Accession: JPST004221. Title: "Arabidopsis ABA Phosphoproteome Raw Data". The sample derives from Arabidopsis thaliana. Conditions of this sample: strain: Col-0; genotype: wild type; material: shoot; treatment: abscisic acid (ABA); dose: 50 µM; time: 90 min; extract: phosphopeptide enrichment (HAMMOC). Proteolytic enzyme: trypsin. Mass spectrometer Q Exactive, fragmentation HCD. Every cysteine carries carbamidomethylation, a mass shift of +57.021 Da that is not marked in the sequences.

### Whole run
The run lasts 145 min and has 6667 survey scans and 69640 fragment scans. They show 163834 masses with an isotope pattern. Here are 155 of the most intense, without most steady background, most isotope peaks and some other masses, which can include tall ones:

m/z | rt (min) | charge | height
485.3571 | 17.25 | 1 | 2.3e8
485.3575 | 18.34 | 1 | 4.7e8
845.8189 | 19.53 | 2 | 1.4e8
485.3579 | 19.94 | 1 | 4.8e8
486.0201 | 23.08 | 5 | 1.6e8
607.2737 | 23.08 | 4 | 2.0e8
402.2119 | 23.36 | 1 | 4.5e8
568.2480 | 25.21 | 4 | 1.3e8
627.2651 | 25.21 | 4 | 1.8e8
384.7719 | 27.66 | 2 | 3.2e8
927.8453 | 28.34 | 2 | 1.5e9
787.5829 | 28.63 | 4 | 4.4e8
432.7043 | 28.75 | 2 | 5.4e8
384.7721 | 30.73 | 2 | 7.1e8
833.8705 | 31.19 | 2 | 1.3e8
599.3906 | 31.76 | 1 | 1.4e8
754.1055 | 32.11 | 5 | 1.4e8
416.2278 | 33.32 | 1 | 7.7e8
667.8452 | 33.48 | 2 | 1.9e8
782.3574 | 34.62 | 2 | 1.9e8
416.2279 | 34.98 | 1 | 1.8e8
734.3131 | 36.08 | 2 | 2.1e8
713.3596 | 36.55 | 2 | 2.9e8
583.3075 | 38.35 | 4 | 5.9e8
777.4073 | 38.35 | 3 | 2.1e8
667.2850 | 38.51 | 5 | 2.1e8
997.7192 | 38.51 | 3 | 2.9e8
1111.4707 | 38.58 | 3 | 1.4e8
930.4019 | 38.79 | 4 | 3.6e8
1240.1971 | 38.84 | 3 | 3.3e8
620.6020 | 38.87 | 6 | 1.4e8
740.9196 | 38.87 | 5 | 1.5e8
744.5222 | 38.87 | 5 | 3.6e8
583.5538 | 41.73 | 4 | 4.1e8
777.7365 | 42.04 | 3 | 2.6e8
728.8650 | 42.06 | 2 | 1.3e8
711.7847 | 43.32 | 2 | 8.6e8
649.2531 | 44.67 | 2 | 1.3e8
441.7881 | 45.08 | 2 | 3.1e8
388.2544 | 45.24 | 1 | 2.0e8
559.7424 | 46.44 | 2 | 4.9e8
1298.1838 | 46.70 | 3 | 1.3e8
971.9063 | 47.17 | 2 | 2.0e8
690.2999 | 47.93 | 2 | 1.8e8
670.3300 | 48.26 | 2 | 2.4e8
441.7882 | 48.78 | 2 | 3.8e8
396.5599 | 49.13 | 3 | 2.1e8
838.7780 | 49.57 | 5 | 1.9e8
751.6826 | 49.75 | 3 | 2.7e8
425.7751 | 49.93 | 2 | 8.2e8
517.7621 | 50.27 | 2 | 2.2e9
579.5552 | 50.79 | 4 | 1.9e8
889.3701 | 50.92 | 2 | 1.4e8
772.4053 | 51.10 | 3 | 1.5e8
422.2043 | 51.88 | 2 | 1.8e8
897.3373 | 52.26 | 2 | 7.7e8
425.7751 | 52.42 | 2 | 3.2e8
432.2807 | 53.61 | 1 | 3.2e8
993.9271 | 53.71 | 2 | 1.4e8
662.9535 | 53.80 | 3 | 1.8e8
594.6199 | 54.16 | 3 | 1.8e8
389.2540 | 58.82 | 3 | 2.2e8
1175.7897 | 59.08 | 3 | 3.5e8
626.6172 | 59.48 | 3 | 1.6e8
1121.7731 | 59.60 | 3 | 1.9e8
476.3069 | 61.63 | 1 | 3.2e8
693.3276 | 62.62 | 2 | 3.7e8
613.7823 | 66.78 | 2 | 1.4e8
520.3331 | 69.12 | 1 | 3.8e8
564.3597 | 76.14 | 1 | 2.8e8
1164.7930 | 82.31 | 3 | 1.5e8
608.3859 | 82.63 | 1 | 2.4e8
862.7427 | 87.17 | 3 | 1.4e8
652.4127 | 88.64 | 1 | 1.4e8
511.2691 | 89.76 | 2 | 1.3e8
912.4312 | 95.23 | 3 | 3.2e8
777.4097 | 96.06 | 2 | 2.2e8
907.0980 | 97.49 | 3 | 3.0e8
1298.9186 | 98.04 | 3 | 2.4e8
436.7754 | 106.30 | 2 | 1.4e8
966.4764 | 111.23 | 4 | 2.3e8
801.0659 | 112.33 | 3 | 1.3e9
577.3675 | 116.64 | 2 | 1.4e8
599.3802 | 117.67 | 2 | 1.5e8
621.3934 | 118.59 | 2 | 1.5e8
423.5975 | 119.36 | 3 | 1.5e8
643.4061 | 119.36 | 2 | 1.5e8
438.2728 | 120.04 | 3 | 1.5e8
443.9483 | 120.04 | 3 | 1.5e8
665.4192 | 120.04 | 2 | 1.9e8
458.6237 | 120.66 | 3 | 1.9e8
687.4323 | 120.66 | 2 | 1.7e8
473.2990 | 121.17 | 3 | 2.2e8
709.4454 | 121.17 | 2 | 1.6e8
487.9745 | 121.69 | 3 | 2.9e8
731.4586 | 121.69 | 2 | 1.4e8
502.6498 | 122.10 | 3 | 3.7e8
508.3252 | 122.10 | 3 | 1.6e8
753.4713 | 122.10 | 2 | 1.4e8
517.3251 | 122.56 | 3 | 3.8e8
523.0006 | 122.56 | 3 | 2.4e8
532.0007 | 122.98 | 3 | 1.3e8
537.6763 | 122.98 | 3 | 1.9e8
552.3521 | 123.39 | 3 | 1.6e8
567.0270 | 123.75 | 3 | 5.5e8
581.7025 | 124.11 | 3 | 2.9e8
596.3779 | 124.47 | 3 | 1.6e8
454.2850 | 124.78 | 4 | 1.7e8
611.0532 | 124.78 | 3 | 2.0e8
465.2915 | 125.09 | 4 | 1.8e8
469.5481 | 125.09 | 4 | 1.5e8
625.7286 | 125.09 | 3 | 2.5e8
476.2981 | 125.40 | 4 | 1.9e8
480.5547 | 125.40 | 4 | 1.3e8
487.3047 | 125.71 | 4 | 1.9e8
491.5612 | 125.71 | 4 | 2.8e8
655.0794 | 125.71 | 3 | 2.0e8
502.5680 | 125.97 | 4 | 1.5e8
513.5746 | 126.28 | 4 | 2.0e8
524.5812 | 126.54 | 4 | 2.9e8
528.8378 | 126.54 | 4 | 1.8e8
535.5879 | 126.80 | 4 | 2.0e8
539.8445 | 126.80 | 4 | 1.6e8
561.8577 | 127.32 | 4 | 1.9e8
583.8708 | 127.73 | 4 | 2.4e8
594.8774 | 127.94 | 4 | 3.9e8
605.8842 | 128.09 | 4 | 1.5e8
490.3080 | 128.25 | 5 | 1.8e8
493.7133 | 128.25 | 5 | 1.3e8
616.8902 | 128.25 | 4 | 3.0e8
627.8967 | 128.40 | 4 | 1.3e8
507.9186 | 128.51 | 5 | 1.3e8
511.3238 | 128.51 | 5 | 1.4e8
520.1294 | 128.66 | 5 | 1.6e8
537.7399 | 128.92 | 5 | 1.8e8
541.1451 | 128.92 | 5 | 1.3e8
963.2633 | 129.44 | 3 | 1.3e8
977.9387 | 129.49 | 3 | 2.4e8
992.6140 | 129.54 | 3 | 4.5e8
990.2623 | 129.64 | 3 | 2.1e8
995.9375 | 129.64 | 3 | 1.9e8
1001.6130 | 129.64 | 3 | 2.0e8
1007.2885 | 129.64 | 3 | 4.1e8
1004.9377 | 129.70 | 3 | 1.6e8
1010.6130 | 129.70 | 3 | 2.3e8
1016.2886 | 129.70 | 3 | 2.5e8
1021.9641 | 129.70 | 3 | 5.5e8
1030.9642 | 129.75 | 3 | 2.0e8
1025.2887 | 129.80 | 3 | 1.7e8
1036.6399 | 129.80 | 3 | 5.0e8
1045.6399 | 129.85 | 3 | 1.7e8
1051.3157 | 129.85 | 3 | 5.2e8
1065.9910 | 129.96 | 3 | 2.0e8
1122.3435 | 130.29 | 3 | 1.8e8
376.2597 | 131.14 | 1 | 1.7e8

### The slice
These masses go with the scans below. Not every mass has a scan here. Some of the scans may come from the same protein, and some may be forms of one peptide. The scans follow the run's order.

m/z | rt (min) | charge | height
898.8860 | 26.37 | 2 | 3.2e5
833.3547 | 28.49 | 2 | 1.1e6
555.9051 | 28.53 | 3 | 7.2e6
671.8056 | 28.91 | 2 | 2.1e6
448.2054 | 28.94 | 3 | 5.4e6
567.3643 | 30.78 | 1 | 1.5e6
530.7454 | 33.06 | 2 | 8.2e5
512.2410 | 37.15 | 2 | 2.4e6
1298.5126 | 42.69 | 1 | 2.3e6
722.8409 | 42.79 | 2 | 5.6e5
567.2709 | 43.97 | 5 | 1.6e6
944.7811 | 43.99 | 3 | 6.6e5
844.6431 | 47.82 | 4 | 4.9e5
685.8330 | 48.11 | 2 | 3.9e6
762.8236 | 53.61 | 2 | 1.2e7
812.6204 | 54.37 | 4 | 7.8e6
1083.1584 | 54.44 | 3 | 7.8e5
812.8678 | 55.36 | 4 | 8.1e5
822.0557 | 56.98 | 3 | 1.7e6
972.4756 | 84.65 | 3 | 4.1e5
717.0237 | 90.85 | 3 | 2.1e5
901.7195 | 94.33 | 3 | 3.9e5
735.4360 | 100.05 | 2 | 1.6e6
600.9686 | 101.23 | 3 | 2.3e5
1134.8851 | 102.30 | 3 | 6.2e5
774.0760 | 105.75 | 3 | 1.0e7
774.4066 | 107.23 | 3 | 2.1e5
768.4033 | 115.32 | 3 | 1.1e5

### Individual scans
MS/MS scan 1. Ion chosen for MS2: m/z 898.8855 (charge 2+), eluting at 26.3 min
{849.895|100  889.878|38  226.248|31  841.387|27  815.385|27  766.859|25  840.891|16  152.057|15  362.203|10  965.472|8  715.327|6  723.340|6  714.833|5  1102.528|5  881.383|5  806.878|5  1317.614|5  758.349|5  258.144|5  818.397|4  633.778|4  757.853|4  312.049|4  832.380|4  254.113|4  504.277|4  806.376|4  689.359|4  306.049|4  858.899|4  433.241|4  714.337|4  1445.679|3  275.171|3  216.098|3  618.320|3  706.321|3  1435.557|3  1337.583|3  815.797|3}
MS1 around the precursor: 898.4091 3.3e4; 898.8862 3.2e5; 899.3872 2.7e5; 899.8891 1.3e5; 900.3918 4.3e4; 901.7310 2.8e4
Peak annotations: 275.171 y2; 362.203 y3; 433.241 y4; 504.277 y5; 618.320 y6; 689.359 y7; 818.397 y8; 965.472 y9; 1102.528 y10; 1317.614 y12; 1445.679 y13; 723.340 y13²⁺; 766.859 y14²⁺; 815.385 y15²⁺; 1435.557 b13; 258.144 y2-NH3; 714.337 y13-H2O²⁺; 714.833 y13-NH3²⁺; 757.853 y14-H2O²⁺; 758.349 y14-NH3²⁺; 806.376 y15-H2O²⁺; 806.878 y15-NH3²⁺; 254.113 b3-H3PO4; 881.383 b8-H3PO4; 633.778 b12-H3PO4²⁺; 1337.583 b13-H3PO4; 849.895 precursor-H3PO4²⁺; 889.878 precursor-H2O²⁺; 216.098 SQ internal
Peptide: S[Phospho]PSQNTHFEANAASQK
Certainty: 95%
Next best: -
Protein: DEAD-box ATP-dependent RNA helicase 40 (RH40, Q9SQV1)

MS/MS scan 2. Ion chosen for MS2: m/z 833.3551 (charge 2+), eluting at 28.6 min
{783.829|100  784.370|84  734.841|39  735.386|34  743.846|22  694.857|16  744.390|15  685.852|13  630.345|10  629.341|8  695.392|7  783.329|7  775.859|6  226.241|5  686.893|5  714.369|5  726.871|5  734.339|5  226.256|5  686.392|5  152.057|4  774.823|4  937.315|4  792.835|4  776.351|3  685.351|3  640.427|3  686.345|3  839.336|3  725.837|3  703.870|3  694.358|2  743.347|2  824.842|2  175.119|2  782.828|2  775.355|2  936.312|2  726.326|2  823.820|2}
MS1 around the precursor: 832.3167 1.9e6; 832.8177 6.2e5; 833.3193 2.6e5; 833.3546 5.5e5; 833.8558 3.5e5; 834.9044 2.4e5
Peak annotations: 175.119 y1; 640.427 y5; 784.370 precursor-H3PO4²⁺; 824.842 precursor-NH3²⁺
Peptide: S[Phospho]RS[Phospho]RS[Phospho]PDLVRPR
Certainty: 45%
Next best: -
Protein: DEAD-box ATP-dependent RNA helicase 40 (RH40, Q9SQV1), if the peptide is right

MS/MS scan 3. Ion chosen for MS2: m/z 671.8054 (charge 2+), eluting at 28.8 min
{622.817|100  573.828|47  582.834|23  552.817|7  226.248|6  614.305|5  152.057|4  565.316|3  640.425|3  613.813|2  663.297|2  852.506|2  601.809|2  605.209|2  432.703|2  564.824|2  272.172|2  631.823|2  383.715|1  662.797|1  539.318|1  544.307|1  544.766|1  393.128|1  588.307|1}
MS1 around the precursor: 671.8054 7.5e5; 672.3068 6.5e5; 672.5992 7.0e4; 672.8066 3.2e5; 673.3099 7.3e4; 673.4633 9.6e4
Peak annotations: 272.172 y2; 640.425 y5; 852.506 y7; 588.307 y9²⁺; 539.318 y9-H3PO4²⁺; 393.128 b3-H3PO4; 605.209 b5-H3PO4; 622.817 precursor-H3PO4²⁺; 662.797 precursor-H2O²⁺; 663.297 precursor-NH3²⁺
Peptide: S[Phospho]RS[Phospho]PDLVRPR
Certainty: 90%
Next best: -
Protein: DEAD-box ATP-dependent RNA helicase 40 (RH40, Q9SQV1)

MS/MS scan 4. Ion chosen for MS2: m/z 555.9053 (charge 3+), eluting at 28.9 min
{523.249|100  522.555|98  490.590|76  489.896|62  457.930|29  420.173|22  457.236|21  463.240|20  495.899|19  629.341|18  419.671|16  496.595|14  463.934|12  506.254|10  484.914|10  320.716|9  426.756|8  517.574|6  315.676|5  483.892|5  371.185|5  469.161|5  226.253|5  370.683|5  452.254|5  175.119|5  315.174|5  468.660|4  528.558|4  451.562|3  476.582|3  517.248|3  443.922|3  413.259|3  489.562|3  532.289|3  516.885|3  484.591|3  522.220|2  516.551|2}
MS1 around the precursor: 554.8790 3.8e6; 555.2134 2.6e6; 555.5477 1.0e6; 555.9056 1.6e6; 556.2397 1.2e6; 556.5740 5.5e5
Peak annotations: 175.119 y1; 320.716 y5²⁺; 426.756 y7²⁺; 523.249 precursor-H3PO4³⁺
Peptide: S[Phospho]RS[Phospho]RS[Phospho]PDLVRPR
Certainty: 40%
Next best: -
Protein: DEAD-box ATP-dependent RNA helicase 40 (RH40, Q9SQV1), if the peptide is right

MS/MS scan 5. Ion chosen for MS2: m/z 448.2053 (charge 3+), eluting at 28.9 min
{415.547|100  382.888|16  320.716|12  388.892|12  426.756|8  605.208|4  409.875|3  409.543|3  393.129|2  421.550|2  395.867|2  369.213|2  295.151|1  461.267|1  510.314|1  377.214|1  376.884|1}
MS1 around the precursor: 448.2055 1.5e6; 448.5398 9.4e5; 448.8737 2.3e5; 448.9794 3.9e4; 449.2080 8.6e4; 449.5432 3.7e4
Peak annotations: 320.716 y5²⁺; 426.756 y7²⁺; 510.314 y4-NH3; 461.267 y8-H3PO4²⁺; 393.129 b3-H3PO4; 605.208 b5-H3PO4; 415.547 precursor-H3PO4³⁺
Peptide: S[Phospho]RS[Phospho]PDLVRPR
Certainty: 90%
Next best: -
Protein: DEAD-box ATP-dependent RNA helicase 40 (RH40, Q9SQV1)

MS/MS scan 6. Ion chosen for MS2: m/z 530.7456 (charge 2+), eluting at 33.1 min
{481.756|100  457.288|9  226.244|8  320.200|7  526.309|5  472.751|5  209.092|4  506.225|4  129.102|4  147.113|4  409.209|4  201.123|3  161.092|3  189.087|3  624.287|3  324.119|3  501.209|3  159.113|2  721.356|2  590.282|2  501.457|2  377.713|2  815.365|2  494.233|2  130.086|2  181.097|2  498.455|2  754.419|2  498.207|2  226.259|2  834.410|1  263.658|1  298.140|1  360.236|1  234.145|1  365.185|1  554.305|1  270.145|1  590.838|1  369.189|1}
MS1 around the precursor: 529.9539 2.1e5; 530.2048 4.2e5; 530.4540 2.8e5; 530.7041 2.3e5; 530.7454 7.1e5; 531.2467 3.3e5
Peak annotations: 147.113 y1; 360.236 y3; 457.288 y4; 624.287 y5; 369.189 y6²⁺; 209.092 b2; 324.119 b3; 129.102 y1-H2O; 130.086 y1-NH3; 526.309 y5-H3PO4; 263.658 y5-H3PO4²⁺; 320.200 y6-H3PO4²⁺; 754.419 y7-H3PO4; 377.713 y7-H3PO4²⁺; 506.225 b5-H3PO4; 181.097 a2; 481.756 precursor-H3PO4²⁺
Peptide: [Gln->pyro-Glu]-QPDIS[Phospho]PGRK
Certainty: 99%
Next best: -
Protein: Pre-mRNA-processing protein 40C (PRP40C, Q9LT25)

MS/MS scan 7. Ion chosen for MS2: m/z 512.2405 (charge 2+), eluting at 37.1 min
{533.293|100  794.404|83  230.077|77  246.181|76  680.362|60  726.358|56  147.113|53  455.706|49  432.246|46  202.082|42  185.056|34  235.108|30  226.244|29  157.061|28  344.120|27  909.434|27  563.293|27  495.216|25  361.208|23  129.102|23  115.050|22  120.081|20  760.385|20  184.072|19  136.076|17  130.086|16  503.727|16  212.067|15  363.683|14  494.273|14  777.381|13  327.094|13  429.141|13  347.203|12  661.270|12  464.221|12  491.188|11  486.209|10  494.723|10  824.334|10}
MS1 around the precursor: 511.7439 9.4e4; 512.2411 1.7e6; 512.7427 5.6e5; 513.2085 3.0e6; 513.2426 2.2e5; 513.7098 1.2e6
Peak annotations: no assignments
Peptide: not identified

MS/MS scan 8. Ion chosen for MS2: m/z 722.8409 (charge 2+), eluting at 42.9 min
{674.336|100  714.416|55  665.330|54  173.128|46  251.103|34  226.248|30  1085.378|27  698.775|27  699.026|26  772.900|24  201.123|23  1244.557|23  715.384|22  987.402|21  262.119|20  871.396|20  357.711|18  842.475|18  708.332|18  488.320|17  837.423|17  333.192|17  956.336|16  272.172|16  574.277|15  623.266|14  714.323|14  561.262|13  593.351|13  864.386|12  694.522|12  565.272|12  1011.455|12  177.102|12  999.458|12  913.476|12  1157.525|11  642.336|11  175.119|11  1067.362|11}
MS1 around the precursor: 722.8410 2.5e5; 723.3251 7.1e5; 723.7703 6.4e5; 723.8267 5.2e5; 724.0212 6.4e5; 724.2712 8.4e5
Peak annotations: 561.262 y5; 708.332 y6; 871.396 y7; 999.458 y8; 1157.525 y10; 1244.557 y11; 201.123 b2; 173.128 a2; 714.323 precursor-NH3²⁺
Peptide: SISSAQYFGDQNK
Certainty: 99%
Next best: -
Protein: Probable ADP-ribosylation factor GTPase-activating protein AGD8 (AGD8, Q8H100)

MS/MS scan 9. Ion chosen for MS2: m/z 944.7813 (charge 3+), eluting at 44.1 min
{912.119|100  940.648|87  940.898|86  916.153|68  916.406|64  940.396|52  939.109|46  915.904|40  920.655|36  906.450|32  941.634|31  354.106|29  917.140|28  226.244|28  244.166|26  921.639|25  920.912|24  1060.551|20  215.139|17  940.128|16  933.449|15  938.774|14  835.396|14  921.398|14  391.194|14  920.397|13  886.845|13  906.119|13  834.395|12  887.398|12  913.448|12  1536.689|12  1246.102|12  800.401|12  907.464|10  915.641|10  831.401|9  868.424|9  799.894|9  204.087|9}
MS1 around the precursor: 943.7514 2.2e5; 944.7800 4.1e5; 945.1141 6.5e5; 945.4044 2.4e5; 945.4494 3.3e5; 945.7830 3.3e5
Peak annotations: 244.166 y2; 1060.551 b9; 799.894 b13²⁺; 868.424 b14²⁺; 1246.102 b21-H3PO4²⁺; 912.119 precursor-H3PO4³⁺; 938.774 precursor-H2O³⁺; 939.109 precursor-NH3³⁺; 800.401 b13²⁺ isotope
Peptide: VLRPNHVEDHSWQHETLTNQS[Phospho]PK
Certainty: 45%
Next best: VLRPNHVEDHSWQHET[Phospho]LTNQSPK, probability 5%; VLRPNHVEDHSWQHETLT[Phospho]NQSPK, probability 5%
These differ only in where the modification sits.
Protein: Sister chromatid cohesion protein SCC2 (SCC2, A5HEI1), if the peptide is right

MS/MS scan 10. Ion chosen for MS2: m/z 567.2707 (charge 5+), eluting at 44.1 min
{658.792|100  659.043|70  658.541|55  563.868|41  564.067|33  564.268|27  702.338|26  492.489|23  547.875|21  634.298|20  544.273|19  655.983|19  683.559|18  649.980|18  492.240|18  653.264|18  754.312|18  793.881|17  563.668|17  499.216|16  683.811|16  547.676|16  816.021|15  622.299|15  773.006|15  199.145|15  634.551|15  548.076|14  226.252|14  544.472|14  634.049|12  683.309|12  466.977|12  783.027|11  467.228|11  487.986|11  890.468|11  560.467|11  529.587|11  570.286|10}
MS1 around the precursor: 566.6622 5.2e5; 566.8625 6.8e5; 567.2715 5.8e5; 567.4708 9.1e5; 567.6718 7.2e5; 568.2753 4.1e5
Peak annotations: 653.264 y5; 754.312 y6; 622.299 b15³⁺; 655.983 b16³⁺; 547.676 precursor-H3PO4⁵⁺; 563.668 precursor-H2O⁵⁺; 563.868 precursor-NH3⁵⁺; 547.875 precursor-H3PO4⁵⁺ isotope; 548.076 precursor-H3PO4⁵⁺ 2nd isotope; 564.067 precursor-NH3⁵⁺ isotope; 564.268 precursor-NH3⁵⁺ 2nd isotope
Peptide: VLRPNHVEDHSWQHETLTNQS[Phospho]PK
Certainty: 60%
Next best: -
Protein: Sister chromatid cohesion protein SCC2 (SCC2, A5HEI1), if the peptide is right

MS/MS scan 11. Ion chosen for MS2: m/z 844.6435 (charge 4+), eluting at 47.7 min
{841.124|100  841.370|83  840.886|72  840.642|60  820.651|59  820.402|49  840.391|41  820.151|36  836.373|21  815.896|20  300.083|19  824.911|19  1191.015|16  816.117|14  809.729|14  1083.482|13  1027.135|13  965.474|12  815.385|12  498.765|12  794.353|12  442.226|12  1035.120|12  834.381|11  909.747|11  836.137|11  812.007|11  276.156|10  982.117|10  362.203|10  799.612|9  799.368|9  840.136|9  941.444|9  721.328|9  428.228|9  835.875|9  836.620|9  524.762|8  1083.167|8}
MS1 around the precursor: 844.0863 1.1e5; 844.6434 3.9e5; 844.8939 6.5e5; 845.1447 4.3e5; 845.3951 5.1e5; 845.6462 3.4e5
Peak annotations: 362.203 y3; 965.474 y9; 815.385 y15²⁺; 909.747 y24³⁺; 1083.167 y29³⁺; 442.226 b8²⁺; 498.765 b9²⁺; 824.911 b15-H3PO4²⁺; 820.151 precursor-H3PO4⁴⁺; 840.136 precursor-H2O⁴⁺; 840.391 precursor-NH3⁴⁺; 820.402 precursor-H3PO4⁴⁺ isotope; 820.651 precursor-H3PO4⁴⁺ 2nd isotope; 840.642 precursor-NH3⁴⁺ isotope; 840.886 precursor-NH3⁴⁺ 2nd isotope
Peptide: KTGFSQPHLPNSERS[Phospho]PSQNTHFEANAASQK
Certainty: 45%
Next best: KTGFSQPHLPNS[Phospho]ERSPSQNTHFEANAASQK, probability 10%
These differ only in where the modification sits.
Protein: DEAD-box ATP-dependent RNA helicase 40 (RH40, Q9SQV1), if the peptide is right

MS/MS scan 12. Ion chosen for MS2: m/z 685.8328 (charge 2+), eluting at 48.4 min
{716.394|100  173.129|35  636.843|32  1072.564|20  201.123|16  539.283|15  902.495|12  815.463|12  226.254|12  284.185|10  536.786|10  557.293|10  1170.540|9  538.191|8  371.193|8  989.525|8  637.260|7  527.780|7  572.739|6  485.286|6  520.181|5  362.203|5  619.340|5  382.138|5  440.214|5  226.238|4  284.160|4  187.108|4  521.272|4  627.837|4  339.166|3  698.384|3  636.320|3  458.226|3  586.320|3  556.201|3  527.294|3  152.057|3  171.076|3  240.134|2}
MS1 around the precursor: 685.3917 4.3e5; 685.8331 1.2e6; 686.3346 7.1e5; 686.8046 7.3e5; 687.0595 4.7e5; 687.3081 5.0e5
Peak annotations: 362.203 y3; 619.340 y6; 716.394 y7; 815.463 y8; 902.495 y9; 989.525 y10; 1170.540 y11; 201.123 b2; 382.138 b3; 556.201 b5; 698.384 y7-H2O; 1072.564 y11-H3PO4; 536.786 y11-H3PO4²⁺; 586.320 y12-H3PO4²⁺; 284.160 b3-H3PO4; 371.193 b4-H3PO4; 458.226 b5-H3PO4; 538.191 b5-H2O; 557.293 b6-H3PO4; 637.260 b6-H2O; 173.129 a2; 636.843 precursor-H3PO4²⁺; 187.108 SV internal
Peptide: TVT[Phospho]SSVPGSLSQK
Certainty: 99%
Next best: -
Protein: Serine aminopeptidase S33 domain-containing protein (At3g23540, A0A5S9XFC1)

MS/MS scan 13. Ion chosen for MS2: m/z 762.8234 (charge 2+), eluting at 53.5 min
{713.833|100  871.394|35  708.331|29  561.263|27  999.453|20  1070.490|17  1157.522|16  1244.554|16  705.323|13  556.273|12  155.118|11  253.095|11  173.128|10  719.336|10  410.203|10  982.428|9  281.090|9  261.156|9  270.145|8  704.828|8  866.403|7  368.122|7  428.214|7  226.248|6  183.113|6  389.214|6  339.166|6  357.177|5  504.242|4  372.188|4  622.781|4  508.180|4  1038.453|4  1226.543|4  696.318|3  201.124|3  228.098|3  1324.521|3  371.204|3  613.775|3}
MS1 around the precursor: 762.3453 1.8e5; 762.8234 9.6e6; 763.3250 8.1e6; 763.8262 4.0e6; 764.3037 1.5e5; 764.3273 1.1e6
Relative to scan 8, the neutral mass is about 79.96 Da heavier. Recurring here: scan 8's y5, y6, y7, y8, y10 and y11. Shifted by that mass: scan 8's b2 to 281.090.
Peak annotations: 261.156 y2; 389.214 y3; 504.242 y4; 561.263 y5; 708.331 y6; 871.394 y7; 999.453 y8; 1070.490 y9; 1157.522 y10; 1244.554 y11; 622.781 y11²⁺; 281.090 b2; 368.122 b3; 371.204 y3-H2O; 372.188 y3-NH3; 982.428 y8-NH3; 1226.543 y11-H2O; 613.775 y11-H2O²⁺; 183.113 b2-H3PO4; 270.145 b3-H3PO4; 357.177 b4-H3PO4; 428.214 b5-H3PO4; 508.180 b5-H2O; 556.273 b6-H3PO4; 719.336 b7-H3PO4; 866.403 b8-H3PO4; 1038.453 b10-H3PO4; 253.095 a2; 713.833 precursor-H3PO4²⁺; 173.128 IS-CO internal; 201.124 IS internal
Peptide: S[Phospho]ISSAQYFGDQNK
Certainty: 95%
Next best: -
Protein: Probable ADP-ribosylation factor GTPase-activating protein AGD8 (AGD8, Q8H100)

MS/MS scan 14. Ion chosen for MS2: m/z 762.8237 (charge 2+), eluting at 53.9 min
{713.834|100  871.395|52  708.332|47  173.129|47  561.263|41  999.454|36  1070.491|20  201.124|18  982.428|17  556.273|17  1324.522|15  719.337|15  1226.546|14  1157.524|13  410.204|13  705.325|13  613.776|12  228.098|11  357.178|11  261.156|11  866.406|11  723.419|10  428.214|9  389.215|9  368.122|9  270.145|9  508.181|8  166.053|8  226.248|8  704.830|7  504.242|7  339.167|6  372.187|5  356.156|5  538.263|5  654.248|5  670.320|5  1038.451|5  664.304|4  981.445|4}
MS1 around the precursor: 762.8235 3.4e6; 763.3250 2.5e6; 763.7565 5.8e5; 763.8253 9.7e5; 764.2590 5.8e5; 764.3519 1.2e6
The same precursor as scan 13 and at about the same time. A modification may sit on another residue here, which would move the fragments between the two sites. The peaks in common include scan 13's y3, y4, y5, y6, y7, y8, y9 and y10.
Peak annotations: 261.156 y2; 389.215 y3; 504.242 y4; 561.263 y5; 708.332 y6; 871.395 y7; 999.454 y8; 1070.491 y9; 1157.524 y10; 1324.522 y11; 201.124 b2; 368.122 b3; 654.248 b6; 372.187 y3-NH3; 981.445 y8-H2O; 982.428 y8-NH3; 1226.546 y11-H3PO4; 613.776 y11-H3PO4²⁺; 670.320 y12-H3PO4²⁺; 270.145 b3-H3PO4; 357.178 b4-H3PO4; 428.214 b5-H3PO4; 508.181 b5-H2O; 556.273 b6-H3PO4; 719.337 b7-H3PO4; 866.406 b8-H3PO4; 1038.451 b10-H3PO4; 173.129 a2; 713.834 precursor-H3PO4²⁺
Peptide: SIS[Phospho]SAQYFGDQNK
Certainty: 99%
Next best: -
Protein: Probable ADP-ribosylation factor GTPase-activating protein AGD8 (AGD8, Q8H100)

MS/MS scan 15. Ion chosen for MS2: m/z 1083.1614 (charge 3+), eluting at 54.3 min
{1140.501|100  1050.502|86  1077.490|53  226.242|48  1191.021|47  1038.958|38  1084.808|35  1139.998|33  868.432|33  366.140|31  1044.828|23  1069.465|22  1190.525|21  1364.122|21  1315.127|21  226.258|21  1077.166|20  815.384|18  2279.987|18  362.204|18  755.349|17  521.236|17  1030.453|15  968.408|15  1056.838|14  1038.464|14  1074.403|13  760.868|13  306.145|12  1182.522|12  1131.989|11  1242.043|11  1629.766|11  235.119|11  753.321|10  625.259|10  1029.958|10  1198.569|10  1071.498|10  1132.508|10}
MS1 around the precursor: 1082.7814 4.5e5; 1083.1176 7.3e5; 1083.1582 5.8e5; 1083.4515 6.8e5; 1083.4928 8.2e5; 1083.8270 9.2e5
Peak annotations: 362.204 y3; 1629.766 y15; 815.384 y15²⁺; 1190.525 y21²⁺; 1364.122 y24²⁺; 306.145 b3; 521.236 b5; 755.349 b7; 868.432 b8; 1315.127 y24-H3PO4²⁺; 760.868 b14-H3PO4²⁺; 1050.502 precursor-H3PO4³⁺; 1077.490 precursor-NH3³⁺; 1191.021 y21²⁺ isotope
Peptide: TGFSQPHLPNSERS[Phospho]PSQNTHFEANAASQK
Certainty: 55%
Next best: -
Protein: DEAD-box ATP-dependent RNA helicase 40 (RH40, Q9SQV1), if the peptide is right

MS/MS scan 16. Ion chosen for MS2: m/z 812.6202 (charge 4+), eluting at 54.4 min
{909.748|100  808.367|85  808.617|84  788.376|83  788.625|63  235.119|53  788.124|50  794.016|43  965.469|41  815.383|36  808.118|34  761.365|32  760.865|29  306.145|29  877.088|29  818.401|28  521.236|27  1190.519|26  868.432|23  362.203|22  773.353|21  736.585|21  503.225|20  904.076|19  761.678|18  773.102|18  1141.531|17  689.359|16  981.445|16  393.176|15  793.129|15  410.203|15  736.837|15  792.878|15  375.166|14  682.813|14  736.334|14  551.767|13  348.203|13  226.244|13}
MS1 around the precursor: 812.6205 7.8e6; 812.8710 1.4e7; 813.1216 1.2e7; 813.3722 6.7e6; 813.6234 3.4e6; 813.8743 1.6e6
Relative to scan 1, this peptide measures about 1450.70 Da heavier. The peaks in common include that scan's y3, y7, y8 and y15²⁺.
Peak annotations: 362.203 y3; 689.359 y7; 818.401 y8; 551.767 y10²⁺; 815.383 y15²⁺; 1190.519 y21²⁺; 794.016 y21³⁺; 909.748 y24³⁺; 981.445 y26³⁺; 736.334 y26⁴⁺; 773.102 y27⁴⁺; 306.145 b3; 393.176 b4; 521.236 b5; 868.432 b8; 1141.531 y21-H3PO4²⁺; 375.166 b4-H2O; 503.225 b5-H2O; 760.865 b14-H3PO4²⁺; 788.124 precursor-H3PO4⁴⁺; 808.118 precursor-H2O⁴⁺; 808.367 precursor-NH3⁴⁺; 235.119 PH internal; 348.203 PHL internal; 736.585 y26⁴⁺ isotope; 736.837 y26⁴⁺ 2nd isotope; 761.365 b14-H3PO4²⁺ isotope; 773.353 y27⁴⁺ isotope; 788.376 precursor-H3PO4⁴⁺ isotope; 788.625 precursor-H3PO4⁴⁺ 2nd isotope; 808.617 precursor-NH3⁴⁺ isotope
Peptide: TGFSQPHLPNSERS[Phospho]PSQNTHFEANAASQK
Certainty: 75%
Next best: TGFSQPHLPNS[Phospho]ERSPSQNTHFEANAASQK, probability 15%
These differ only in where the modification sits.
Protein: DEAD-box ATP-dependent RNA helicase 40 (RH40, Q9SQV1)

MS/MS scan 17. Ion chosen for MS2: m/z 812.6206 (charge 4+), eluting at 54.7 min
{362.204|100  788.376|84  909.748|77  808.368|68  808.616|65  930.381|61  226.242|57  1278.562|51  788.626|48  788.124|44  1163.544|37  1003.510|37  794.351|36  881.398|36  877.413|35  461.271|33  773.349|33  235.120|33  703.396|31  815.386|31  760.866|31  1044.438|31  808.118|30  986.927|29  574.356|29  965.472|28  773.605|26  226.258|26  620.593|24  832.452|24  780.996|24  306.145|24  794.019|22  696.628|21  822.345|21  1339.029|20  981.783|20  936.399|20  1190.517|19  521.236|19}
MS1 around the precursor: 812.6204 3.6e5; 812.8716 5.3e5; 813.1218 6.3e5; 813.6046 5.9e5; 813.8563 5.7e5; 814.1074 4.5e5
Peak annotations: 362.204 y3; 815.386 y15²⁺; 1190.517 y21²⁺; 794.019 y21³⁺; 909.748 y24³⁺; 306.145 b3; 521.236 b5; 760.866 b14-H3PO4²⁺; 788.124 precursor-H3PO4⁴⁺; 808.118 precursor-H2O⁴⁺; 808.368 precursor-NH3⁴⁺; 788.376 precursor-H3PO4⁴⁺ isotope; 788.626 precursor-H3PO4⁴⁺ 2nd isotope; 794.351 y21³⁺ isotope; 808.616 precursor-NH3⁴⁺ isotope
Peptide: TGFSQPHLPNSERS[Phospho]PSQNTHFEANAASQK
Certainty: 65%
Next best: TGFSQPHLPNS[Phospho]ERSPSQNTHFEANAASQK, probability 20%
These differ only in where the modification sits.
Protein: DEAD-box ATP-dependent RNA helicase 40 (RH40, Q9SQV1)

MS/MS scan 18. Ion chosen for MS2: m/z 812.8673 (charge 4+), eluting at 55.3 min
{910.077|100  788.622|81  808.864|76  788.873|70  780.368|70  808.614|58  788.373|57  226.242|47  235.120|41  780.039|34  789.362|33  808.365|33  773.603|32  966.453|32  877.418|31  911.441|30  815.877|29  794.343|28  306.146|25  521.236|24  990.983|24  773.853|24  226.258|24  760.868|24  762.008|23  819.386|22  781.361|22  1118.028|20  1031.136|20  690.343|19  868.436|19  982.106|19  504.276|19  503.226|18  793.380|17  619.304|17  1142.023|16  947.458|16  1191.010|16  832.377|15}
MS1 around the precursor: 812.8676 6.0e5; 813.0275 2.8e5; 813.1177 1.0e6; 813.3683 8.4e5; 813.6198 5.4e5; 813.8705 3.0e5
Peak annotations: 504.276 y5; 619.304 y6; 690.343 y7; 819.386 y8; 966.453 y9; 1191.010 y21²⁺; 794.343 y21³⁺; 910.077 y24³⁺; 306.146 b3; 521.236 b5; 868.436 b8; 1142.023 y21-H3PO4²⁺; 503.226 b5-H2O; 760.868 b14-H2O²⁺; 788.373 precursor-H3PO4⁴⁺; 808.365 precursor-H2O⁴⁺; 808.614 precursor-NH3⁴⁺; 235.120 PH internal; 788.622 precursor-H3PO4⁴⁺ isotope; 788.873 precursor-H3PO4⁴⁺ 2nd isotope; 808.864 precursor-NH3⁴⁺ isotope
Peptide: TGFSQPHLPNSERSPS[Phospho]QNTHFEAN[Deamidated]AASQK
Certainty: 65%
Next best: -
Protein: DEAD-box ATP-dependent RNA helicase 40 (RH40, Q9SQV1), if the peptide is right

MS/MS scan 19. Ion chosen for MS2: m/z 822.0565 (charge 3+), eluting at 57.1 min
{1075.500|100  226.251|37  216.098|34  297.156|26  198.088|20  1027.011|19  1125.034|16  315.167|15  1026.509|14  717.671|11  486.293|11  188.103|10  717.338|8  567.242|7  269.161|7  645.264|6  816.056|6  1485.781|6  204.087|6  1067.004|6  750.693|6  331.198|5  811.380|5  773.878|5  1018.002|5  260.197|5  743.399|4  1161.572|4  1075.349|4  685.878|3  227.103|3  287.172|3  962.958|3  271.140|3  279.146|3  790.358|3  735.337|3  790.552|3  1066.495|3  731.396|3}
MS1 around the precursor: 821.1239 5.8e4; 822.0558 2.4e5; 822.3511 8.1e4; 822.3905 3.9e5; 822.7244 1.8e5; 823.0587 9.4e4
Peak annotations: 260.197 y2; 486.293 y4; 731.396 y7; 1161.572 y11; 1485.781 y14; 743.399 y14²⁺; 1075.500 y19²⁺; 717.338 y19³⁺; 1125.034 y20²⁺; 216.098 b2; 315.167 b3; 1026.509 y19-H3PO4²⁺; 1066.495 y19-H2O²⁺; 198.088 b2-H2O; 297.156 b3-H2O; 188.103 a2; 287.172 a3; 816.056 precursor-H2O³⁺; 227.103 PE internal; 717.671 y19³⁺ isotope; 1027.011 y19-H3PO4²⁺ isotope; 1067.004 y19-H2O²⁺ isotope
Peptide: NTVPEQET[Phospho]PKVATEESSAPEIK
Certainty: 90%
Next best: -
Protein: Dehydrin ERD10 (ERD10, P42759)

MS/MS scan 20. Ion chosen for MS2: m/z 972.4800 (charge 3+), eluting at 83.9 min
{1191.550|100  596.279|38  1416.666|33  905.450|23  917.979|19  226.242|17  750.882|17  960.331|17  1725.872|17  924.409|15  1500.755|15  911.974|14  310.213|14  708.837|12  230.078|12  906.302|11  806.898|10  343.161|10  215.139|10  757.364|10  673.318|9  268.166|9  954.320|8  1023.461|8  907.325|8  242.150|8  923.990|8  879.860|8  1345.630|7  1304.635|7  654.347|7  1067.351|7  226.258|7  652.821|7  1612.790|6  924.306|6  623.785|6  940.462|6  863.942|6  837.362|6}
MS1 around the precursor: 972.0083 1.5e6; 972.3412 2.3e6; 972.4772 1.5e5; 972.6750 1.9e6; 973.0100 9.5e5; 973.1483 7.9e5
Peak annotations: 230.078 b2; 343.161 b3; 623.785 b10²⁺; 1345.630 b11; 673.318 b11²⁺; 1416.666 b12; 708.837 b12²⁺; 757.364 b13²⁺; 1612.790 b14; 806.898 b14²⁺; 1725.872 b15; 911.974 b16²⁺; 268.166 VAP internal; 310.213 PVI internal
Peptide: DNLYEQKPEEVAPVIPAVSSTNNGESK
Certainty: 90%
Next best: -
Protein: Probable ADP-ribosylation factor GTPase-activating protein AGD8 (AGD8, Q8H100)

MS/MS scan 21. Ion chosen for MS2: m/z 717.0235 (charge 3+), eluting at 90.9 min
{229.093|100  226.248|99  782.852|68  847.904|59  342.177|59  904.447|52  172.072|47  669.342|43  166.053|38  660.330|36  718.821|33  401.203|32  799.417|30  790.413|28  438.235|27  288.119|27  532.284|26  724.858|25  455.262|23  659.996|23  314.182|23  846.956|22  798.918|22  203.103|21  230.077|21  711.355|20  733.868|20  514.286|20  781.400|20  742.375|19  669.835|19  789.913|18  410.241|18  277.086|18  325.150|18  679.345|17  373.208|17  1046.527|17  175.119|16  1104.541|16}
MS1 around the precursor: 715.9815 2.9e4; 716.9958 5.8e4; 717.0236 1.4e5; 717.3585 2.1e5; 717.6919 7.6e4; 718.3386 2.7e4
Peak annotations: 175.119 y1; 532.284 y5; 669.342 y6; 847.904 y14²⁺; 904.447 y15²⁺; 172.072 b2; 229.093 b3; 342.177 b4; 455.262 b5; 718.821 y12-NH3²⁺; 742.375 y13-H3PO4²⁺; 782.852 y13-NH3²⁺; 798.918 y14-H3PO4²⁺; 325.150 b4-NH3; 438.235 b5-NH3; 314.182 a4; 799.417 y14-H3PO4²⁺ isotope
Peptide: NGGLLLQQQTS[Phospho]FLHGSVNR
Certainty: 55%
Next best: NGGLLLQQQT[Phospho]SFLHGSVNR, probability 30%
These differ only in where the modification sits.
Protein: Wall-associated receptor kinase-like 8 (WAKL8, Q9SA25)

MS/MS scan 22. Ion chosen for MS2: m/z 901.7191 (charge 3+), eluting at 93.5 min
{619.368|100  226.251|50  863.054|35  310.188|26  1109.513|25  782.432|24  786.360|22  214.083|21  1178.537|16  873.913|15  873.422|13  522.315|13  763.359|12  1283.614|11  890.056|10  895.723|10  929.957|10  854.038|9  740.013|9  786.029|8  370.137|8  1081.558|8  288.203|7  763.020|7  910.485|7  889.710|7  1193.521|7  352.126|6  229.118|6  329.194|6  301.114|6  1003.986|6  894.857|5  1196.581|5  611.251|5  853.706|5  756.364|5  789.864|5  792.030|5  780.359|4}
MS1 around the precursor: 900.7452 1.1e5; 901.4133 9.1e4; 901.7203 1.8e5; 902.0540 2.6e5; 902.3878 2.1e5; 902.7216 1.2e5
Peak annotations: 288.203 y2; 522.315 y4; 619.368 y5; 310.188 y5²⁺; 782.432 y6; 910.485 y7; 1081.558 y9; 1196.581 y10; 1283.614 y11; 756.364 y13²⁺; 873.422 y15²⁺; 929.957 y16²⁺; 1109.513 y19²⁺; 853.706 y22³⁺; 214.083 b3-H2O; 301.114 b4-H2O; 895.723 precursor-H2O³⁺; 229.118 DL internal; 854.038 y22³⁺ isotope
Peptide: GSSSS[Phospho]PDM[Oxidation]ISFDLSDGNQYPPHLR
Certainty: 40%
Next best: GSS[Phospho]SSPDM[Oxidation]ISFDLSDGNQYPPHLR, probability 25%; GS[Phospho]SSSPDM[Oxidation]ISFDLSDGNQYPPHLR, probability 20%; GSSS[Phospho]SPDM[Oxidation]ISFDLSDGNQYPPHLR, probability 10%
These differ only in where the modification sits.
Protein: Serine aminopeptidase S33 domain-containing protein (At3g23540, A0A5S9XFC1)

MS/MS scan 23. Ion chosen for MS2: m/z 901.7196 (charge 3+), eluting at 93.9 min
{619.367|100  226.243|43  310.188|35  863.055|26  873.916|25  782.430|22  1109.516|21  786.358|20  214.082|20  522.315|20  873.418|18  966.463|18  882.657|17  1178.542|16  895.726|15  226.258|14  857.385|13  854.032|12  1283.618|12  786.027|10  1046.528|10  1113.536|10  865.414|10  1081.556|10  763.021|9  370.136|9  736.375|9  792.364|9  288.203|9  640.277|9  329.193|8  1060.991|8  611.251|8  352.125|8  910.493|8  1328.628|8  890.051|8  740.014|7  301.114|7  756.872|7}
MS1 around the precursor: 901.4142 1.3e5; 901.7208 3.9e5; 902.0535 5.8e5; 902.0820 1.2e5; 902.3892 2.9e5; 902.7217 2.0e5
Peak annotations: 288.203 y2; 522.315 y4; 619.367 y5; 310.188 y5²⁺; 782.430 y6; 910.493 y7; 1081.556 y9; 1283.618 y11; 873.418 y15²⁺; 1060.991 y18²⁺; 1109.516 y19²⁺; 214.082 b3-H3PO4; 301.114 b4-H3PO4; 873.916 y15²⁺ isotope
Peptide: GSS[Phospho]SSPDM[Oxidation]ISFDLSDGNQYPPHLR
Certainty: 30%
Next best: GSSSS[Phospho]PDM[Oxidation]ISFDLSDGNQYPPHLR, probability 30%; GS[Phospho]SSSPDM[Oxidation]ISFDLSDGNQYPPHLR, probability 25%; GSSS[Phospho]SPDM[Oxidation]ISFDLSDGNQYPPHLR, probability 15%
These differ only in where the modification sits.
Protein: Serine aminopeptidase S33 domain-containing protein (At3g23540, A0A5S9XFC1)

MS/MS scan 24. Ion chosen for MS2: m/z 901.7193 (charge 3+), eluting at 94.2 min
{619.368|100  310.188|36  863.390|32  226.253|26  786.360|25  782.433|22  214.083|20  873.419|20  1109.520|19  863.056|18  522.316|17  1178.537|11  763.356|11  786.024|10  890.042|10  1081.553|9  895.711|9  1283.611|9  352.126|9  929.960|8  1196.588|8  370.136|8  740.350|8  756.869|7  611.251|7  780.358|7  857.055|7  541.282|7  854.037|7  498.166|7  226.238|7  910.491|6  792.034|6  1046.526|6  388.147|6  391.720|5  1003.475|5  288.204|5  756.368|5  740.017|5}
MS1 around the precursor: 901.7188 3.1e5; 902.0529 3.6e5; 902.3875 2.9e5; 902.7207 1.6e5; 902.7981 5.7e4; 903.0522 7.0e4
Peak annotations: 288.204 y2; 522.316 y4; 619.368 y5; 310.188 y5²⁺; 782.433 y6; 391.720 y6²⁺; 910.491 y7; 1081.553 y9; 541.282 y9²⁺; 1196.588 y10; 1283.611 y11; 756.368 y13²⁺; 873.419 y15²⁺; 929.960 y16²⁺; 1003.475 y17²⁺; 1109.520 y19²⁺; 214.083 b3-H2O; 388.147 b5-H3PO4; 895.711 precursor-H2O³⁺; 756.869 y13²⁺ isotope
Peptide: GSSSS[Phospho]PDM[Oxidation]ISFDLSDGNQYPPHLR
Certainty: 50%
Next best: GSS[Phospho]SSPDM[Oxidation]ISFDLSDGNQYPPHLR, probability 20%; GS[Phospho]SSSPDM[Oxidation]ISFDLSDGNQYPPHLR, probability 15%; GSSS[Phospho]SPDM[Oxidation]ISFDLSDGNQYPPHLR, probability 10%
These differ only in where the modification sits.
Protein: Serine aminopeptidase S33 domain-containing protein (At3g23540, A0A5S9XFC1)

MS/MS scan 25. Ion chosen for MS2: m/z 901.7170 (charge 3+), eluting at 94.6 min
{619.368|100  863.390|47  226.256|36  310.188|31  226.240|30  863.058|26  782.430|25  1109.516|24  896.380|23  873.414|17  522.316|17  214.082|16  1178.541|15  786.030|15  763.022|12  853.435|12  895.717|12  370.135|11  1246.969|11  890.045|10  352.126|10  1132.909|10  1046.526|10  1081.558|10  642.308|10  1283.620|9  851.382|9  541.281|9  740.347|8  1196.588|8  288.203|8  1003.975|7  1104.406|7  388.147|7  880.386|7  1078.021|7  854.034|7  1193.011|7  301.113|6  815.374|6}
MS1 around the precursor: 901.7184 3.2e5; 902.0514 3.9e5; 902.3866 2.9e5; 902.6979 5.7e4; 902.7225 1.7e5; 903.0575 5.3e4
Peak annotations: 288.203 y2; 522.316 y4; 619.368 y5; 310.188 y5²⁺; 782.430 y6; 1081.558 y9; 541.281 y9²⁺; 1196.588 y10; 1283.620 y11; 642.308 y11²⁺; 873.414 y15²⁺; 1109.516 y19²⁺; 1193.011 y20²⁺; 214.082 b3-H2O; 301.113 b4-H2O; 388.147 b5-H3PO4; 880.386 precursor-CH4SO³⁺; 895.717 precursor-H2O³⁺
Peptide: GSSSS[Phospho]PDM[Oxidation]ISFDLSDGNQYPPHLR
Certainty: 65%
Next best: GSS[Phospho]SSPDM[Oxidation]ISFDLSDGNQYPPHLR, probability 10%; GS[Phospho]SSSPDM[Oxidation]ISFDLSDGNQYPPHLR, probability 10%; GSSS[Phospho]SPDM[Oxidation]ISFDLSDGNQYPPHLR, probability 5%
These differ only in where the modification sits.
Protein: Serine aminopeptidase S33 domain-containing protein (At3g23540, A0A5S9XFC1)

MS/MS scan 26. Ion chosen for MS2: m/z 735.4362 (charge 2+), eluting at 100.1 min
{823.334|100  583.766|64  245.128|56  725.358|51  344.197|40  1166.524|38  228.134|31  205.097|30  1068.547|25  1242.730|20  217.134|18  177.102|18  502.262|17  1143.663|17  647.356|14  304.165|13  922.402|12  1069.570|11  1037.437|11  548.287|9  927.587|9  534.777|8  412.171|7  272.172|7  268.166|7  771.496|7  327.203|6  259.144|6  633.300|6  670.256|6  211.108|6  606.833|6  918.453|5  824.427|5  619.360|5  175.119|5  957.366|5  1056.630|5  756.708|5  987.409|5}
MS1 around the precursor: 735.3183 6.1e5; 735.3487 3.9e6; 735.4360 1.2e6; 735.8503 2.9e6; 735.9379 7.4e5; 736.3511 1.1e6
Peak annotations: 771.496 y7; 927.587 y9; 1056.630 y10; 1143.663 y11; 1242.730 y12; 228.134 b2; 327.203 b3; 211.108 b2-NH3
Peptide: VQVSEGVAVVELLK
Certainty: 90%
Next best: -
Protein: hypothetical protein (AXX17_At5g14380, A0A384L8F9)

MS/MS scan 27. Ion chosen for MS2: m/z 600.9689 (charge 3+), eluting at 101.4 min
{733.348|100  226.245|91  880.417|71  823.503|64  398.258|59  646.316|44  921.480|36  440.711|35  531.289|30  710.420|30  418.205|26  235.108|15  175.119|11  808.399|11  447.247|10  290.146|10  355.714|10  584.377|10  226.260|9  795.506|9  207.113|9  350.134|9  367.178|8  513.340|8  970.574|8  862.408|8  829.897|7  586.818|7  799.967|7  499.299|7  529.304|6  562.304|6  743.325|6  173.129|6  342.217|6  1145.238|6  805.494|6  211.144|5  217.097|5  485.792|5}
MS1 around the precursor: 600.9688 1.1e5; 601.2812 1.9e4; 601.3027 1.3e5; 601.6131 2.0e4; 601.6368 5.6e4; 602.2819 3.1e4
Peak annotations: 175.119 y1; 290.146 y2; 418.205 y3; 531.289 y4; 646.316 y5; 733.348 y6; 367.178 y6²⁺; 880.417 y7; 440.711 y7²⁺; 513.340 b5; 584.377 b6; 808.399 b8; 921.480 b9; 862.408 y7-H2O; 710.420 b8-H3PO4; 355.714 b8-H3PO4²⁺; 823.503 b9-H3PO4; 970.574 b10-H3PO4; 485.792 b10-H3PO4²⁺; 529.304 b11-H3PO4²⁺; 586.818 b12-H3PO4²⁺; 207.113 FS-CO internal; 217.097 FS-H2O internal; 235.108 FS internal; 350.134 FSD internal
Peptide: KLGTLAS[Phospho]GIFSDIQDR
Certainty: 99%
Next best: -
Protein: Probable ADP-ribosylation factor GTPase-activating protein AGD8 (AGD8, Q8H100)

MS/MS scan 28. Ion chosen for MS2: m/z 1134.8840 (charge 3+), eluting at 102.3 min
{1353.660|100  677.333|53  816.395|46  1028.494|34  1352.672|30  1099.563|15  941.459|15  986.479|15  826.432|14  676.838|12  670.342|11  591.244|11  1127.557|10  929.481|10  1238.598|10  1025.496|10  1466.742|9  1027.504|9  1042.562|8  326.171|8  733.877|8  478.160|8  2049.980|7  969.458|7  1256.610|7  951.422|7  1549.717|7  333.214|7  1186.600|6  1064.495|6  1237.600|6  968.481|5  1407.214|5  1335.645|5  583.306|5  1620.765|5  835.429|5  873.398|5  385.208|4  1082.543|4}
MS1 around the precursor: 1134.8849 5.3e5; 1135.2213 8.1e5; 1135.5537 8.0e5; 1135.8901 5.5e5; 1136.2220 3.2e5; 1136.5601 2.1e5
Peak annotations: 333.214 y3; 583.306 y5; 670.342 y6; 826.432 y8; 941.459 y9; 1028.494 y10; 1127.557 y11; 1256.610 y12; 1353.660 y13; 677.333 y13²⁺; 1466.742 y14; 733.877 y14²⁺; 385.208 b4; 873.398 b9; 986.479 b10; 1099.563 b11; 1186.600 b12; 1549.717 b15; 1620.765 b16; 2049.980 b20; 1238.598 y12-H2O; 1335.645 y13-H2O; 968.481 b10-H2O; 969.458 b10-NH3; 1082.543 b11-NH3; 1352.672 b14-H3PO4; 326.171 PEV internal
Peptide: AIAEETNSGLLSS[Phospho]PVATSQLPEVSN[Deamidated]GVSSYSVK
Certainty: 90%
Next best: -
Protein: Probable ADP-ribosylation factor GTPase-activating protein AGD8 (AGD8, Q8H100)

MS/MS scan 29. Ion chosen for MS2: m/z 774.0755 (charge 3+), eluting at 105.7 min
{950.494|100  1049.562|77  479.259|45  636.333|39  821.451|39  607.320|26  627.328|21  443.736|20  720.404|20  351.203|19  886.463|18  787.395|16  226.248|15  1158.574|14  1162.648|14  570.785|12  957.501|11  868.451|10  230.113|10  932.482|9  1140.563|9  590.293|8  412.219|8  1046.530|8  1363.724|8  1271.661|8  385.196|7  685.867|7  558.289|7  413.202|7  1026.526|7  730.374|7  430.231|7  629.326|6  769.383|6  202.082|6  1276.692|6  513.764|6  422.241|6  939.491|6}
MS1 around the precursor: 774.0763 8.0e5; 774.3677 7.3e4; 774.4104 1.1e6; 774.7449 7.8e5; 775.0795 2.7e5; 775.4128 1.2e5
Peak annotations: 351.203 y3; 422.241 y4; 479.259 y5; 607.320 y6; 720.404 y7; 821.451 y8; 950.494 y9; 1049.562 y10; 1162.648 y11; 1276.692 y12; 1363.724 y13; 230.113 b2; 430.231 b4; 558.289 b5; 629.326 b6; 730.374 b7; 787.395 b8; 886.463 b9; 957.501 b10; 1158.574 b12; 1271.661 b13; 590.293 y6-NH3; 932.482 y9-H2O; 412.219 b4-H2O; 413.202 b4-NH3; 769.383 b8-H2O; 868.451 b9-H2O; 939.491 b10-H2O; 1026.526 b11-H2O; 1140.563 b12-H2O; 202.082 SN internal
Peptide: QTTVQATGVASNLVETIQGAGFK
Certainty: 99%
Next best: -
Protein: hypothetical protein (AXX17_At5g14380, A0A384L8F9)

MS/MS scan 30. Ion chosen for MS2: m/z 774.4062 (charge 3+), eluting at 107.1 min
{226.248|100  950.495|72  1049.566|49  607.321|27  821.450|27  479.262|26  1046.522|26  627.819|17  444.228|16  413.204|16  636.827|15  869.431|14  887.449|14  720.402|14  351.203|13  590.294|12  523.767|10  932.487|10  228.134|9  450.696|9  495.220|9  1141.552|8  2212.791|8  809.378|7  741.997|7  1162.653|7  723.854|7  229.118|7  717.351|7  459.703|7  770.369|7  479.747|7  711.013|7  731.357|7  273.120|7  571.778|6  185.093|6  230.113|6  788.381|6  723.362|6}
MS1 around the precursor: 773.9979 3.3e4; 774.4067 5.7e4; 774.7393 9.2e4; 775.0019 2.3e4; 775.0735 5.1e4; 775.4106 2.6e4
Compared with scan 29, the neutral mass is about 0.99 Da heavier. Shared peaks include that scan's y3, y5, y6, y7, y8, y9, y10 and y11. Shifted by that mass: scan 29's b7 to 731.357, b8 to 788.381, b9 to 887.449.
Peak annotations: 351.203 y3; 479.262 y5; 607.321 y6; 720.402 y7; 821.450 y8; 950.495 y9; 1049.566 y10; 1162.653 y11; 230.113 b2; 731.357 b7; 788.381 b8; 887.449 b9; 590.294 y6-NH3; 932.487 y9-H2O; 413.204 b4-NH3; 770.369 b8-H2O; 869.431 b9-H2O; 1141.552 b12-H2O; 228.134 NL internal; 229.118 VQ[Deamidated] internal; 273.120 ASN internal
Peptide: QTTVQ[Deamidated]ATGVASNLVETIQGAGFK
Certainty: 70%
Next best: Q[Deamidated]TTVQATGVASNLVETIQGAGFK, probability 20%
These differ only in where the modification sits.
Protein: hypothetical protein (AXX17_At5g14380, A0A384L8F9)

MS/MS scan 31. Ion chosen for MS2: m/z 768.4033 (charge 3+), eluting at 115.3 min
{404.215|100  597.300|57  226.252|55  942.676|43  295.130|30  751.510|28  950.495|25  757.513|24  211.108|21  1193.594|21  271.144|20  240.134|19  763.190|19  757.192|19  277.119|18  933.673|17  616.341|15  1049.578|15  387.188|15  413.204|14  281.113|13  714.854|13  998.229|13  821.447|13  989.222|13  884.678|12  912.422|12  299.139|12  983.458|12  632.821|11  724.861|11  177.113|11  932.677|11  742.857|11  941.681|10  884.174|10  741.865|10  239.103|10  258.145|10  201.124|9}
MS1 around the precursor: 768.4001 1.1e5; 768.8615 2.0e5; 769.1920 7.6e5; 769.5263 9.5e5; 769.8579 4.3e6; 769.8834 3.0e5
Relative to scan 29, the neutral mass is about 17.02 Da lighter. Recurring here: scan 29's y8 and y9. Shifted by that mass: that scan's b4 to 413.204.
Peak annotations: 240.134 y5²⁺; 821.447 y8; 950.495 y9; 413.204 b4
Peptide: [Gln->pyro-Glu]-QTTVQATGVASNLVETIQGAGFK
Certainty: 60%
Next best: -
Protein: hypothetical protein (AXX17_At5g14380, A0A384L8F9), if the peptide is right

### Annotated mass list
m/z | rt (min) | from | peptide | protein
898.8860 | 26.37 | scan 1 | S[Phospho]PSQNTHFEANAASQK | RH40
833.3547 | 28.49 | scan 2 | S[Phospho]RS[Phospho]RS[Phospho]PDLVRPR (only a guess) | RH40, if the peptide is right
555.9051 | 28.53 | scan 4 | S[Phospho]RS[Phospho]RS[Phospho]PDLVRPR (only a guess) | RH40, if the peptide is right
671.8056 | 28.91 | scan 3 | S[Phospho]RS[Phospho]PDLVRPR | RH40
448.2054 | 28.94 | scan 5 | S[Phospho]RS[Phospho]PDLVRPR | RH40
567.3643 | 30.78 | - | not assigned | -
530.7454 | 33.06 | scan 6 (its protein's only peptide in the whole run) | [Gln->pyro-Glu]-QPDIS[Phospho]PGRK | PRP40C (rests on one peptide)
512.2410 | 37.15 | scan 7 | not assigned | -
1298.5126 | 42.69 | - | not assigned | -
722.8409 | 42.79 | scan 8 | SISSAQYFGDQNK | AGD8
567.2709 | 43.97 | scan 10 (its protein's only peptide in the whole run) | VLRPNHVEDHSWQHETLTNQS[Phospho]PK (uncertain) | SCC2, if the peptide is right (rests on one peptide)
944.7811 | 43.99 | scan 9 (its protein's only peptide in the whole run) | VLRPNHVEDHSWQHETLTNQS[Phospho]PK (only a guess) | SCC2, if the peptide is right (rests on one peptide)
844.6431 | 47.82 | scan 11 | KTGFSQPHLPNSERS[Phospho]PSQNTHFEANAASQK (only a guess) | RH40, if the peptide is right
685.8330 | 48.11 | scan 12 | TVT[Phospho]SSVPGSLSQK | Serine aminopeptidase S33 domain-containing protein (A0A5S9XFC1)
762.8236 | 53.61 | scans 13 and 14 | SIS[Phospho]SAQYFGDQNK | AGD8
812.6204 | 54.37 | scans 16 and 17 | TGFSQPHLPNSERS[Phospho]PSQNTHFEANAASQK (site uncertain) | RH40
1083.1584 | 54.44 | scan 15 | TGFSQPHLPNSERS[Phospho]PSQNTHFEANAASQK (uncertain) | RH40, if the peptide is right
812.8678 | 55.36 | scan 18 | TGFSQPHLPNSERSPS[Phospho]QNTHFEAN[Deamidated]AASQK (uncertain) | RH40, if the peptide is right
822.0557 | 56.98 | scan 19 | NTVPEQET[Phospho]PKVATEESSAPEIK | ERD10
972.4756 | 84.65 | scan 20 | DNLYEQKPEEVAPVIPAVSSTNNGESK | AGD8
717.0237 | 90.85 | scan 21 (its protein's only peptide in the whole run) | NGGLLLQQQTS[Phospho]FLHGSVNR (site uncertain) | WAKL8 (rests on one peptide)
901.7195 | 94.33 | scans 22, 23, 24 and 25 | GSSSS[Phospho]PDM[Oxidation]ISFDLSDGNQYPPHLR (site uncertain) | Serine aminopeptidase S33 domain-containing protein (A0A5S9XFC1)
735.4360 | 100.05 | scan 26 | VQVSEGVAVVELLK | hypothetical protein (A0A384L8F9)
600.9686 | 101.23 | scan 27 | KLGTLAS[Phospho]GIFSDIQDR | AGD8
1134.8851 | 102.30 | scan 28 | AIAEETNSGLLSS[Phospho]PVATSQLPEVSN[Deamidated]GVSSYSVK | AGD8
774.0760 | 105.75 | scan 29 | QTTVQATGVASNLVETIQGAGFK | hypothetical protein (A0A384L8F9)
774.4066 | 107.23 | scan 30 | QTTVQ[Deamidated]ATGVASNLVETIQGAGFK (site uncertain) | hypothetical protein (A0A384L8F9)
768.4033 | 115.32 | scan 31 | [Gln->pyro-Glu]-QTTVQATGVASNLVETIQGAGFK (uncertain) | hypothetical protein (A0A384L8F9), if the peptide is right

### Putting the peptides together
- Scans 1, 3, 5, 16 and 17: 3 peptides of DEAD-box ATP-dependent RNA helicase 40 (RH40, Q9SQV1). These scans cover residues 235-263 and 956-965 of its 1088 residues. Scans 2, 4, 11, 15 and 18 may belong here too.
- Scans 8, 13, 14, 20, 27 and 28: 4 peptides of Probable ADP-ribosylation factor GTPase-activating protein AGD8 (AGD8, Q8H100). These scans cover residues 127-159, 213-239, 318-330 and 396-411 of its 413 residues.
- Scans 12, 22, 23, 24 and 25: 2 peptides of Serine aminopeptidase S33 domain-containing protein (At3g23540, A0A5S9XFC1). These scans cover residues 370-393 and 511-523 of its 566 residues.
- Scans 26, 29 and 30: 2 peptides of hypothetical protein (AXX17_At5g14380, A0A384L8F9). These scans cover residues 126-162 of its 178 residues. Scan 31 may belong here too.